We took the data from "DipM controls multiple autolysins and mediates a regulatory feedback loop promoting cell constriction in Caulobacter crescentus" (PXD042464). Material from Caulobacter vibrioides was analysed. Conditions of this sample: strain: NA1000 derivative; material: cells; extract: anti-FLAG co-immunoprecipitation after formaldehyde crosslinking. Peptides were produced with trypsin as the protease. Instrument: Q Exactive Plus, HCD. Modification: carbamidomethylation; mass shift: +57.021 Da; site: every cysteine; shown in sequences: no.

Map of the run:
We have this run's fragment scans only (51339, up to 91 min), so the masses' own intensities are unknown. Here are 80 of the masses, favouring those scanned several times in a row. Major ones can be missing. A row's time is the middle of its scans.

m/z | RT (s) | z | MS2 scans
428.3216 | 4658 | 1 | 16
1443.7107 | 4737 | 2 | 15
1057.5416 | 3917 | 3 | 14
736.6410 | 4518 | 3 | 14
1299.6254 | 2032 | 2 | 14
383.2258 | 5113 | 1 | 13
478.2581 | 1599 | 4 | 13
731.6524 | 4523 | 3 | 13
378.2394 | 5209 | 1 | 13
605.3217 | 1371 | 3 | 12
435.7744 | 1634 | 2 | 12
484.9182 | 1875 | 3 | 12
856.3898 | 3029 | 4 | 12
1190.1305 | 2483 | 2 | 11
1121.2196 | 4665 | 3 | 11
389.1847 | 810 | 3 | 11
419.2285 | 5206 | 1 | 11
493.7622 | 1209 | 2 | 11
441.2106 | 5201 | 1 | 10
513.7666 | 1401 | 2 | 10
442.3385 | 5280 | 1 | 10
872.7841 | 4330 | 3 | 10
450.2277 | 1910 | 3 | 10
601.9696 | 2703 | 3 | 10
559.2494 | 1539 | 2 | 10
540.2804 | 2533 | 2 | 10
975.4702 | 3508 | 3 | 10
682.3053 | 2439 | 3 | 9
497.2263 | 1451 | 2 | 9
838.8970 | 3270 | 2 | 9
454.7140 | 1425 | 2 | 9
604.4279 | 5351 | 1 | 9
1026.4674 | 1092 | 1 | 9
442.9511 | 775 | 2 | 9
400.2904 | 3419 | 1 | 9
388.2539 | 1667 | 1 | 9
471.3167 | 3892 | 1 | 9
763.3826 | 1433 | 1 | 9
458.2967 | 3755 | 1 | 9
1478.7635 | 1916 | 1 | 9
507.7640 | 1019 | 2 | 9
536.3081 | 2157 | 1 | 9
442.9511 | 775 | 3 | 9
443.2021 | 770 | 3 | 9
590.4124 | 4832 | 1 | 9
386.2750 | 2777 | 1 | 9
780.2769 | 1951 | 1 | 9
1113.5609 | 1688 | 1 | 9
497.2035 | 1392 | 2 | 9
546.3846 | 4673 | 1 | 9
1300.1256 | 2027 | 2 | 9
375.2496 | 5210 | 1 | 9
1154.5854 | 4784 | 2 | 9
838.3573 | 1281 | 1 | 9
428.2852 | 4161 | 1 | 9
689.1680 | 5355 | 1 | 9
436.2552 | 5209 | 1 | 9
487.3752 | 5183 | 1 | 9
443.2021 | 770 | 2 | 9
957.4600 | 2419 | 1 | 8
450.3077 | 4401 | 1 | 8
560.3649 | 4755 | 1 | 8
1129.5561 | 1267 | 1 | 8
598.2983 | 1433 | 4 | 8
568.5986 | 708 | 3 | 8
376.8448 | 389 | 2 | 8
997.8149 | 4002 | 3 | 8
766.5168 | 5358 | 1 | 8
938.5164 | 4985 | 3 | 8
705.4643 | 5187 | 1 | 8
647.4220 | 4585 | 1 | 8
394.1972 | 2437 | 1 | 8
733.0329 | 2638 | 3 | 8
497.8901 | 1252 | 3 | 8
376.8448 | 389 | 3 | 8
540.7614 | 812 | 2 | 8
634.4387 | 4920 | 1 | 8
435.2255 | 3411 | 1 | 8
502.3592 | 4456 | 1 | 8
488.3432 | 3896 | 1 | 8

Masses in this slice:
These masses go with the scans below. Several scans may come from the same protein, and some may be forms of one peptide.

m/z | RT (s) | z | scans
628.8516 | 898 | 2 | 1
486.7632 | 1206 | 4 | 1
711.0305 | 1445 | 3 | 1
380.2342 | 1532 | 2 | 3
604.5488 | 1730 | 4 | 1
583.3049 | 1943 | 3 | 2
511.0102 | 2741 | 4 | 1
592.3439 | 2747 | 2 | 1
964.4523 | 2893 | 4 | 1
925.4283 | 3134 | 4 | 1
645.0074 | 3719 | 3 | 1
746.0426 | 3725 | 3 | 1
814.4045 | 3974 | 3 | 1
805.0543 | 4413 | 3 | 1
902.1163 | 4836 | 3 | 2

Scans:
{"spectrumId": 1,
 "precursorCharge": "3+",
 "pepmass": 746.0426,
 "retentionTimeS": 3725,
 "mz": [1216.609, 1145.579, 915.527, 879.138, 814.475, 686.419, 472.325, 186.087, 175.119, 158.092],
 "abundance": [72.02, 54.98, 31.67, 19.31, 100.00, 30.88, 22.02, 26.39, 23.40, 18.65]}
Fragment annotation:
a(2) 158.092
y(1) 175.119
b(2) 186.087
y(4) 472.325
y(6) 686.419
y(8) 814.475
y(9) 915.527
y(11) 1145.579
y(12) 1216.609
First choice: NASATAVEYLADDTGADVALLR (prob. 90%)
Source protein: Endonuclease (CCNA_00579, A0A0H3C426)

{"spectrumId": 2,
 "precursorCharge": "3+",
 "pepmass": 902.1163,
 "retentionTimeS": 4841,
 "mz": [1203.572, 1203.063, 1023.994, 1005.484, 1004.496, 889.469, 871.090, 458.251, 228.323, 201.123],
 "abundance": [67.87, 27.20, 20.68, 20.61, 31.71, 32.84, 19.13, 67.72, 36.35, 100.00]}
Fragment annotation:
b(2) 201.123
y(3) 458.251
y(7) 889.469
y(8) 1004.496
First choice: SLVPFDDRDGWIWLDGQFVPWR (prob. 60%)
Source protein: Branched-chain-amino-acid aminotransferase (ilvE, A0A0H3CB77), if the peptide is right

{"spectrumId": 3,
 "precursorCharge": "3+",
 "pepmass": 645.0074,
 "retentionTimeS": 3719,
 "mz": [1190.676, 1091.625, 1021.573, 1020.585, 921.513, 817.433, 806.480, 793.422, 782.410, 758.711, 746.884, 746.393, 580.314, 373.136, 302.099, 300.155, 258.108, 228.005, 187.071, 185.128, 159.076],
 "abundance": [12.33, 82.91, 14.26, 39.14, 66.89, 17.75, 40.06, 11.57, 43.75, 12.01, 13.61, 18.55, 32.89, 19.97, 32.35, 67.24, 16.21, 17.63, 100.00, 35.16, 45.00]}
Fragment annotation:
a(2) 159.076
AL internal 185.128
b(2) 187.071
AGE internal 258.108
b(3) 300.155
GED internal 302.099
AGED internal 373.136
y(4) 580.314
y(13)(2+) 746.393
y(6) 806.480
y(15)(2+) 817.433
y(7) 921.513
y(8) 1020.585
y(9) 1091.625
y(10) 1190.676
First choice: DALAAGEDVAVDLLNYRK (prob. 99%)
Source protein: Photosensory histidine protein kinase LovK (lovK, A0A0H3C379)

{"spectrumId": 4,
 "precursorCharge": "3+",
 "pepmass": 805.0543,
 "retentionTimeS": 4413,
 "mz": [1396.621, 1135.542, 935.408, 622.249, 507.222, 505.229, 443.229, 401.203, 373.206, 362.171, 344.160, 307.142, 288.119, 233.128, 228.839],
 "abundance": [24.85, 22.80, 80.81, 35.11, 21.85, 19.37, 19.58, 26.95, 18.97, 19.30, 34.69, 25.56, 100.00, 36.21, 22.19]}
Fragment annotation:
b(3) 288.119
y(2) 307.142
PYT-H2O internal 344.160
PYT internal 362.171
a(4) 373.206
b(4) 401.203
LDFE internal 505.229
y(4) 507.222
y(5) 622.249
y(8) 935.408
First choice: SAEILDFEIPYTVAEIDEACK (prob. 90%)
Source protein: Branched-chain-amino-acid aminotransferase (ilvE, A0A0H3CB77)

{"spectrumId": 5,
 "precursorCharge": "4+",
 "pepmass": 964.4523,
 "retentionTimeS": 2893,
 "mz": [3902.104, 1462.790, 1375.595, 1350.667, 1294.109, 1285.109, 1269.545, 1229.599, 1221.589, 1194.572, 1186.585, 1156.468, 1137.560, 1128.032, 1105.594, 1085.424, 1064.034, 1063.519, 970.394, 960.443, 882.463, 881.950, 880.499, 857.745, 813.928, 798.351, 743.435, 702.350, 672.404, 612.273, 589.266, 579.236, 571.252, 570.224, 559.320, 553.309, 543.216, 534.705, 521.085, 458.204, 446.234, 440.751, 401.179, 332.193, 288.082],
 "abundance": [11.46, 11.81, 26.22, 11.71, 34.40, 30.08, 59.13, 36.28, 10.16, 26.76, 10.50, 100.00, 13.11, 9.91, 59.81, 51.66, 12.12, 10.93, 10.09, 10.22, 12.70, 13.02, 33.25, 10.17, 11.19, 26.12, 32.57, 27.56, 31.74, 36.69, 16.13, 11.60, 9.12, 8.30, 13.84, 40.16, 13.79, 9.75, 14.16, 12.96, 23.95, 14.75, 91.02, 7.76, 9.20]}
Fragment annotation:
GDD internal 288.082
y(3) 332.193
b(3) 401.179
y(8)(2+) 440.751
y(4) 446.234
b(9)-NH3(2+) 534.705
b(9)(2+) 543.216
y(10)(2+) 553.309
y(5) 559.320
b(10)-NH3(2+) 570.224
b(5) 612.273
y(6) 672.404
y(7) 743.435
b(6) 798.351
y(8) 880.499
y(16)(2+) 881.950
b(8) 970.394
y(19)(2+) 1063.519
b(9) 1085.424
b(10) 1156.468
y(22)(2+) 1229.599
b(11) 1269.545
y(23)-NH3(2+) 1285.109
b(24)(2+) 1375.595
y(14) 1462.790
First choice: REDPNWGDDAIQANFDTFHYTNAAPQHALLNQGK (prob. 99%)
Source protein: Endonuclease (CCNA_00579, A0A0H3C426)

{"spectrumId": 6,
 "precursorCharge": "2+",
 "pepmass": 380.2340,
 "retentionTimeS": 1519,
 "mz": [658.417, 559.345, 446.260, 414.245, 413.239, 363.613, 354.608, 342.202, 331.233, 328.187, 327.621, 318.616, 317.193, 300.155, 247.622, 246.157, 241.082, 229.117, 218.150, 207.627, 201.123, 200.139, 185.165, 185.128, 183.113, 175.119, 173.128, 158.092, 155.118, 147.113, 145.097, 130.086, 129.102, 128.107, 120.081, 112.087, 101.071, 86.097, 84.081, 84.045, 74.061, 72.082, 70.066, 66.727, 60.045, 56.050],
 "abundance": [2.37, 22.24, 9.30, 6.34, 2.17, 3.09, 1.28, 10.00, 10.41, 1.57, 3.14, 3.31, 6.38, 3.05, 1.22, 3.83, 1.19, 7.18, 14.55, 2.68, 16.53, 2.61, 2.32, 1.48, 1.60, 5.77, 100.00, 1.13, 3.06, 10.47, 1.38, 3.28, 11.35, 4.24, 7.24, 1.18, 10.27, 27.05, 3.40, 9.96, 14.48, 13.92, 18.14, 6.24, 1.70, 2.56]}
Fragment annotation:
Imm-V 72.082
a(1) 74.061
Imm-K-NH3 84.081
Imm-L/I 86.097
y(1)-H2O 129.102
y(1)-NH3 130.086
y(1) 147.113
a(2) 173.128
b(2)-H2O 183.113
LA internal 185.128
y(2)-H2O 200.139
b(2) 201.123
y(2) 218.150
ID internal 229.117
DLA internal 300.155
VID internal 328.187
y(3) 331.233
IDL internal 342.202
IDLA internal 413.239
y(4) 446.260
y(5) 559.345
y(6) 658.417
First choice: TVIDLAK (prob. 99%)
Source protein: Branched-chain-amino-acid aminotransferase (ilvE, A0A0H3CB77)

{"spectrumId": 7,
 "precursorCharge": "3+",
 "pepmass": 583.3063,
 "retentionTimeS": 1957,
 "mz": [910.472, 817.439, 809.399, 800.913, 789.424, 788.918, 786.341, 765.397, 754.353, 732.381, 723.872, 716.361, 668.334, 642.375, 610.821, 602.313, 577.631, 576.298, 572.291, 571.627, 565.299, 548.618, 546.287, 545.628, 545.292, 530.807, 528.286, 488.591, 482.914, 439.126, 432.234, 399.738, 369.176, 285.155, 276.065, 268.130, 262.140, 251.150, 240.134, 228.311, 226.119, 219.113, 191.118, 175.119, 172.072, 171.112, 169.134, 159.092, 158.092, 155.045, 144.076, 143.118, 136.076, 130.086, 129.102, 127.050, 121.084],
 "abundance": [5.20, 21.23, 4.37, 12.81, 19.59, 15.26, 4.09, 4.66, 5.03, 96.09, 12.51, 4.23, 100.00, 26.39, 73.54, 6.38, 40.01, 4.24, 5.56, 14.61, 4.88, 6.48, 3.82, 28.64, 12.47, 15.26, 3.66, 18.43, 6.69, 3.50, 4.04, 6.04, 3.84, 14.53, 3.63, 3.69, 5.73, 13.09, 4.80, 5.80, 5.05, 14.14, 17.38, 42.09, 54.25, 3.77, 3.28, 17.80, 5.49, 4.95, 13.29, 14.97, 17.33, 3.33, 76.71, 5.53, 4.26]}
Fragment annotation:
Imm-Y 136.076
GL-CO internal 143.118
a(2) 144.076
b(2)-NH3 155.045
y(1)-NH3 158.092
Imm-W 159.092
GL internal 171.112
b(2) 172.072
y(1) 175.119
b(3)-NH3 268.130
DC internal 276.065
b(3) 285.155
y(6)(2+) 399.738
y(3) 432.234
DCY internal 439.126
y(11)(3+) 488.591
y(8)(2+) 530.807
y(13)(3+) 545.292
p-NH3(3+) 577.631
y(9)-NH3(2+) 602.313
y(9)(2+) 610.821
y(5) 642.375
y(10)(2+) 668.334
y(11)-NH3(2+) 723.872
y(11)(2+) 732.381
y(12)(2+) 788.918
y(12)(2+) iso1 789.424
y(13)(2+) 817.439
First choice: NGLKDCYVRPIAWR (prob. 99%)
Source protein: Branched-chain-amino-acid aminotransferase (ilvE, A0A0H3CB77)

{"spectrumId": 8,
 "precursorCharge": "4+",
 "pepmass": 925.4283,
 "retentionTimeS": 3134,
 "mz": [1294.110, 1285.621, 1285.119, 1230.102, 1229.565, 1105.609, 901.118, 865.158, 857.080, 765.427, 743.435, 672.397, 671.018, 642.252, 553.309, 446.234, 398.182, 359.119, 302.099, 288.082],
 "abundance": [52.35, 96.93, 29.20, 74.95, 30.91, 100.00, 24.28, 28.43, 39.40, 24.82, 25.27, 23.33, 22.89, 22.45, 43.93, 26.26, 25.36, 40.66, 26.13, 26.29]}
Relative to scan 5, the neutral mass is about 156.10 Da lighter. Shared peaks include that scan's y(4), y(6), y(7) and y(10)(2+). Shifted by that mass: that scan's b(6) to 642.252 (b(5) here).
Fragment annotation:
GDD internal 288.082
DDA internal 302.099
GDDA internal 359.119
PNW internal 398.182
y(4) 446.234
y(10)(2+) 553.309
b(5) 642.252
y(18)(3+) 671.018
y(6) 672.397
y(7) 743.435
y(10) 1105.609
y(23)-NH3(2+) 1285.119
First choice: EDPNWGDDAIQANFDTFHYTNAAPQHALLNQGK (prob. 60%)
Source protein: Endonuclease (CCNA_00579, A0A0H3C426), if the peptide is right

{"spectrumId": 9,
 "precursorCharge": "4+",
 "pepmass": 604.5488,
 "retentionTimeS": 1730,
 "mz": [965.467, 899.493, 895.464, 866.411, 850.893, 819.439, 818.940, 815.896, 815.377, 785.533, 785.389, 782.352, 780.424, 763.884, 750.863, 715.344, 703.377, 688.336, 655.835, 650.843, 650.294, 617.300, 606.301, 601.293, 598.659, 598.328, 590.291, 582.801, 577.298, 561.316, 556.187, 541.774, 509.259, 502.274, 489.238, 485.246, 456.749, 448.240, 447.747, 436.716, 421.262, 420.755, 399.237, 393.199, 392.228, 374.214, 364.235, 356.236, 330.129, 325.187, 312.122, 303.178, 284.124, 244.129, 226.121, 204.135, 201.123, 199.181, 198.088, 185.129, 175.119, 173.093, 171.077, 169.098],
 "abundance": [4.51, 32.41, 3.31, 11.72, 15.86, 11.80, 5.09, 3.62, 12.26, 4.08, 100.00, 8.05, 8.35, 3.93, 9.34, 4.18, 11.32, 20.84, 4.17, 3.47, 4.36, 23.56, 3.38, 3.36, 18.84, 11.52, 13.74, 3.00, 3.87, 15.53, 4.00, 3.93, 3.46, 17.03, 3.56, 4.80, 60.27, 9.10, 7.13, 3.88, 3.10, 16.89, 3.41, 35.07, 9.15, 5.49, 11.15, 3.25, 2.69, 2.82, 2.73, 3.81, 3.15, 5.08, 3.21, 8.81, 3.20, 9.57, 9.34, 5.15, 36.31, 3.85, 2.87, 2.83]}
Fragment annotation:
PA internal 169.098
AT internal 173.093
y(1) 175.119
a(2) 199.181
TV internal 201.123
DK internal 244.129
PAD internal 284.124
y(2) 303.178
b(3) 364.235
y(3) 374.214
y(7)(2+) 393.199
y(8)(2+) 436.716
y(4)-NH3 485.246
y(4) 502.274
b(10)(2+) 541.774
y(5) 617.300
b(12)-H2O(2+) 655.835
y(6) 688.336
b(7) 782.352
y(7) 785.389
b(15)(2+) 815.896
y(16)-NH3(2+) 866.411
First choice: LLHGDMDKATVFNTSPADQAQR (prob. 99%)
Source protein: 1-(5-phosphoribosyl)-5-[(5-phosphoribosylamino)methylideneamino] imidazole-4-carboxamide isomerase (hisA, Q9A230)
Apparently also in the isolation window: EIRLERDPVITQADR/3 at m/z 604.33, with b(3) 399.237, y(4) 489.238, y(5) 590.291, y(6) 703.377, y(8) 899.493

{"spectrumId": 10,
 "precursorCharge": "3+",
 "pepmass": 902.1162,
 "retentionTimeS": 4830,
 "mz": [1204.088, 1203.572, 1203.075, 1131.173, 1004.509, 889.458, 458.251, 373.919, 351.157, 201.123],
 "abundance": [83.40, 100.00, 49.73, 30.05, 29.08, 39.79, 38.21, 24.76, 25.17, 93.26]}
Fragment annotation:
b(2) 201.123
y(3) 458.251
y(7) 889.458
y(19)(2+) 1203.075
y(19)(2+) iso1 1203.572
First choice: SLVPFDDRDGWIWLDGQFVPWR (prob. 60%)
Source protein: Branched-chain-amino-acid aminotransferase (ilvE, A0A0H3CB77), if the peptide is right

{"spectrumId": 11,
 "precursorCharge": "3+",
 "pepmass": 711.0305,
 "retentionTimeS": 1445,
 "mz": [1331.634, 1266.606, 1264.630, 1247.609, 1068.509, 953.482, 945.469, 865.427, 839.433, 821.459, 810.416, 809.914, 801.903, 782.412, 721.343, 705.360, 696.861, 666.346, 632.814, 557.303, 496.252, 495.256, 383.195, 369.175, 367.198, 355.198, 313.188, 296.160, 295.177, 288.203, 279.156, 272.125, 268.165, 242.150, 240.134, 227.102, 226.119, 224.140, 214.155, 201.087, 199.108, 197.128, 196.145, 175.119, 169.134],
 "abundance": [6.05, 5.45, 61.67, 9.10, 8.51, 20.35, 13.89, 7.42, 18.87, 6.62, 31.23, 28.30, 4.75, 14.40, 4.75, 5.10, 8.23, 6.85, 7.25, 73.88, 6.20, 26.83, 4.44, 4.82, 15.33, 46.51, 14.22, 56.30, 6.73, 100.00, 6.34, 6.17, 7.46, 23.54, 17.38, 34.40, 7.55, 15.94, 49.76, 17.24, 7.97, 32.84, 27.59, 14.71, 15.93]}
Fragment annotation:
PV-CO internal 169.134
y(1) 175.119
PV internal 197.128
EP-CO internal 199.108
AE internal 201.087
a(2) 214.155
b(2)-H2O 224.140
PQ internal 226.119
EP internal 227.102
b(2) 242.150
AAE internal 272.125
y(5)(2+) 279.156
y(2) 288.203
b(3)-H2O 295.177
b(3)-NH3 296.160
b(3) 313.188
PEK internal 355.198
b(4)-NH3 367.198
AAEP internal 369.175
y(7)-NH3(2+) 383.195
b(5)-H2O 495.256
y(5) 557.303
y(12)(2+) 632.814
b(13)-H2O(2+) 666.346
y(13)(2+) 696.861
p-NH3(3+) 705.360
b(7)-H2O 721.343
y(7) 782.412
y(15)(2+) 809.914
y(15)(2+) iso1 810.416
y(8) 839.433
y(16)-H2O(2+) 865.427
y(18)(2+) 945.469
y(9) 953.482
y(10) 1068.509
y(12)-NH3 1247.609
y(12) 1264.630
b(13)-H2O 1331.634
First choice: QLAAEPEKPVDNGPQPGDLR (prob. 99%)
Source protein: FlaG superfamily protein (CCNA_01529, A0A0H3C860)

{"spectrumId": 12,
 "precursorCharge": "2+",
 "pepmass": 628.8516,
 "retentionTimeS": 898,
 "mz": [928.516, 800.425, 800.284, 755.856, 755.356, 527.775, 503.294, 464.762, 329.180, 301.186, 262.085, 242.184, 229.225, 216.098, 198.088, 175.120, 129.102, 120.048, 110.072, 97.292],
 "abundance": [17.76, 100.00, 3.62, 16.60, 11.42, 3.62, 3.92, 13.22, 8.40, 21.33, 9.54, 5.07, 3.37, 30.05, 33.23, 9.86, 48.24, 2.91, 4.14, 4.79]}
Fragment annotation:
y(1) 175.120
b(3)-H2O 198.088
b(3) 216.098
IK internal 242.184
a(4) 301.186
b(4) 329.180
y(9)(2+) 464.762
y(5) 503.294
y(8) 800.425
y(9) 928.516
First choice: GSAIKPAEVASAR (prob. 90%)
Source protein: Cytochrome c oxidase polypeptide II (CCNA_01144, A0A0H3C5Q4)

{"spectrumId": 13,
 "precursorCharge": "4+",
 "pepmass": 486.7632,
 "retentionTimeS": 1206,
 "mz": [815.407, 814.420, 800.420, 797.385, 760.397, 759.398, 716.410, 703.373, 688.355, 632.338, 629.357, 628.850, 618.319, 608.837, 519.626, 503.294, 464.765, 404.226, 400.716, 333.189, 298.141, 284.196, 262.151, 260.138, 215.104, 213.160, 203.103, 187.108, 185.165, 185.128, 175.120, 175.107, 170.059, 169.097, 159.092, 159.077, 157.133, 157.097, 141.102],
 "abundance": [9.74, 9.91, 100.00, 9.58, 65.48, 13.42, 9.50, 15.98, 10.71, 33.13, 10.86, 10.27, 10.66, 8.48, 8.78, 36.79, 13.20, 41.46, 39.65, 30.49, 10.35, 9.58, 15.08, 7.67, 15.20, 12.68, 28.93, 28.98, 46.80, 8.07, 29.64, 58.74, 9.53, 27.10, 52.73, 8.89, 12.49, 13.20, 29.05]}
Compared with scan 12, the neutral mass is about 687.34 Da heavier. Recurring here: scan 12's y(1), y(5), y(8) and y(9)(2+).
Fragment annotation:
PA-CO internal 141.102
AI-CO internal 157.133
SA internal 159.077
Imm-W 159.092
PA internal 169.097
a(2) 175.107
y(1) 175.120
AI internal 185.128
b(2) 203.103
PAE internal 298.141
y(3) 333.189
y(8)(2+) 400.716
y(4) 404.226
y(9)(2+) 464.765
y(5) 503.294
y(13)(2+) 628.850
y(13)(2+) iso1 629.357
y(6) 632.338
y(7) 703.373
y(8) 800.420
First choice: TTWGNKGSAIKPAEVASAR (prob. 99%)
Source protein: Cytochrome c oxidase polypeptide II (CCNA_01144, A0A0H3C5Q4)

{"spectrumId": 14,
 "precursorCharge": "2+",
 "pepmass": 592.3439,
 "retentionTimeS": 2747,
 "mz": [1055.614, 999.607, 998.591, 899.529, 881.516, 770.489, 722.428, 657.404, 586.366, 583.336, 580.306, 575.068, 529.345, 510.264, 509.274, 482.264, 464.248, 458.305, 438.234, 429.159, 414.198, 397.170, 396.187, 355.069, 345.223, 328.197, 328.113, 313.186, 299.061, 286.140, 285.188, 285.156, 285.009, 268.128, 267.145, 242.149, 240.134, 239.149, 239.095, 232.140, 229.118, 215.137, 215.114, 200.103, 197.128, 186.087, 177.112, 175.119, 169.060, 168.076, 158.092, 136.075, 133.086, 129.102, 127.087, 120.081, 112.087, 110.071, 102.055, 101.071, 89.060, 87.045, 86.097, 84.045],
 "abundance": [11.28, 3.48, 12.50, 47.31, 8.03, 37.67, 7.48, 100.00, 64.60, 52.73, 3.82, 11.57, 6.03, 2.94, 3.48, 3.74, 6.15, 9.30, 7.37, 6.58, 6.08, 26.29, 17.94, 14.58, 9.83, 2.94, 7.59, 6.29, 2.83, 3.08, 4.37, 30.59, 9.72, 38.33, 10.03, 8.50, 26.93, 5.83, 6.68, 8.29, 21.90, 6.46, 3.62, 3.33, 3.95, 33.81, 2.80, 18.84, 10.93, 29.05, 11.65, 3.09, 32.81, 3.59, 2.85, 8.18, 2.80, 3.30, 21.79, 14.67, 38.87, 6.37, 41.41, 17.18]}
Fragment annotation:
Imm-E-H2O 84.045
Imm-L/I 86.097
a(1) 101.071
Imm-E 102.055
Imm-R-NH3 112.087
a(2) 158.092
b(2)-H2O 168.076
b(2)-NH3 169.060
y(1) 175.119
b(2) 186.087
AGA internal 200.103
y(2)-NH3 215.114
VE internal 229.118
y(2) 232.140
IAG internal 242.149
b(3)-H2O 267.145
b(3)-NH3 268.128
b(3) 285.156
GVE internal 286.140
IAGA internal 313.186
y(3)-NH3 328.197
y(3) 345.223
b(4)-H2O 396.187
b(4)-NH3 397.170
b(4) 414.198
y(4) 458.305
b(5)-H2O 509.274
y(5) 529.345
b(6)-H2O 580.306
p-H2O(2+) 583.336
y(6) 586.366
y(7) 657.404
y(8) 770.489
y(9)-H2O 881.516
y(9) 899.529
y(10) 998.591
y(11) 1055.614
First choice: QGVEIAGAILGR (prob. 99%)
Source protein: 1-(5-phosphoribosyl)-5-[(5-phosphoribosylamino)methylideneamino] imidazole-4-carboxamide isomerase (hisA, Q9A230)

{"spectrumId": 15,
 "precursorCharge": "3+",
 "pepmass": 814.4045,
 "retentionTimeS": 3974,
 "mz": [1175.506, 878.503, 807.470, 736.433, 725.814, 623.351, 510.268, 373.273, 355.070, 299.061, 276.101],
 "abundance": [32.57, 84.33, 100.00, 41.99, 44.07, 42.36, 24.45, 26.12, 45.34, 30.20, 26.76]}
Fragment annotation:
b(3) 276.101
y(4) 510.268
y(5) 623.351
b(14)(2+) 725.814
y(6) 736.433
y(7) 807.470
y(8) 878.503
First choice: AGM(ox)PAFKDDISDADLAAILTYAR (prob. 90%)
Source protein: Cytochrome c oxidase polypeptide II (CCNA_01144, A0A0H3C5Q4)

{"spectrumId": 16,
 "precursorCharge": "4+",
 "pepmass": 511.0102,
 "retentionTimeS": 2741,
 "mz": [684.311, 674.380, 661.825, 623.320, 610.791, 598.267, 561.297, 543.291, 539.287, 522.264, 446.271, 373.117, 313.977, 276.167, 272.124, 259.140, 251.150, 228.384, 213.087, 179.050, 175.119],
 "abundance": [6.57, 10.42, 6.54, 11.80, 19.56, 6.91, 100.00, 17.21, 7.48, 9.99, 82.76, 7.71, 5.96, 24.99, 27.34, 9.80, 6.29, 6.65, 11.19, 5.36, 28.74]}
Fragment annotation:
y(1) 175.119
PD internal 213.087
LH internal 251.150
y(2)-NH3 259.140
b(3) 272.124
y(2) 276.167
PDC internal 373.117
y(4) 446.271
b(5) 522.264
y(5)-H2O 543.291
y(5) 561.297
PKPDC internal 598.267
b(11)(2+) 610.791
b(6) 623.320
y(6) 674.380
b(12)(2+) 684.311
First choice: DGVLHTPKPDCFLDGITR (prob. 99%)
Source protein: Branched-chain-amino-acid aminotransferase (ilvE, A0A0H3CB77)

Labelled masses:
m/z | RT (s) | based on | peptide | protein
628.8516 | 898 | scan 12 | GSAIKPAEVASAR | Cytochrome c oxidase polypeptide II (A0A0H3C5Q4)
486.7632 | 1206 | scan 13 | TTWGNKGSAIKPAEVASAR | Cytochrome c oxidase polypeptide II (A0A0H3C5Q4)
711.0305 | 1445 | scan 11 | QLAAEPEKPVDNGPQPGDLR | FlaG superfamily protein (A0A0H3C860)
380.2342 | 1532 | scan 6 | TVIDLAK | ilvE
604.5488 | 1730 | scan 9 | LLHGDMDKATVFNTSPADQAQR | hisA
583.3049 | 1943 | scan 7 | NGLKDCYVRPIAWR | ilvE
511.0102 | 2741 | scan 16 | DGVLHTPKPDCFLDGITR | ilvE
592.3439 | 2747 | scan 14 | QGVEIAGAILGR | hisA
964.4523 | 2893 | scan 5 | REDPNWGDDAIQANFDTFHYTNAAPQHALLNQGK | Endonuclease (A0A0H3C426)
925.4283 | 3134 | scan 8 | EDPNWGDDAIQANFDTFHYTNAAPQHALLNQGK (uncertain) | Endonuclease (A0A0H3C426), if the peptide is right
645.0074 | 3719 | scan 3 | DALAAGEDVAVDLLNYRK | lovK
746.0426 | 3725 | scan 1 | NASATAVEYLADDTGADVALLR | Endonuclease (A0A0H3C426)
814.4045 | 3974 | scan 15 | AGM(ox)PAFKDDISDADLAAILTYAR | Cytochrome c oxidase polypeptide II (A0A0H3C5Q4)
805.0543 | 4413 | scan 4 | SAEILDFEIPYTVAEIDEACK | ilvE
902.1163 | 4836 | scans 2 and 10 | SLVPFDDRDGWIWLDGQFVPWR (uncertain) | ilvE, if the peptide is right

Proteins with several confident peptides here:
- Scans 1 and 5: 2 peptides of Endonuclease (CCNA_00579, A0A0H3C426). These scans cover residues 128-149 and 412-445 of its 599 residues. Scan 8 may belong here too.
- Scans 4, 6, 7 and 16: 4 peptides of Branched-chain-amino-acid aminotransferase (ilvE, A0A0H3CB77). These scans cover residues 64-84, 90-103, 204-221 and 223-229 of its 296 residues. Scans 2 and 10 may belong here too.
- Scans 9 and 14: 2 peptides of 1-(5-phosphoribosyl)-5-[(5-phosphoribosylamino)methylideneamino] imidazole-4-carboxamide isomerase (hisA, Q9A230). These scans cover residues 17-38 and 212-223 of its 241 residues.
- Scans 12, 13 and 15: 3 peptides of Cytochrome c oxidase polypeptide II (CCNA_01144, A0A0H3C5Q4). These scans cover residues 74-115 of its 130 residues.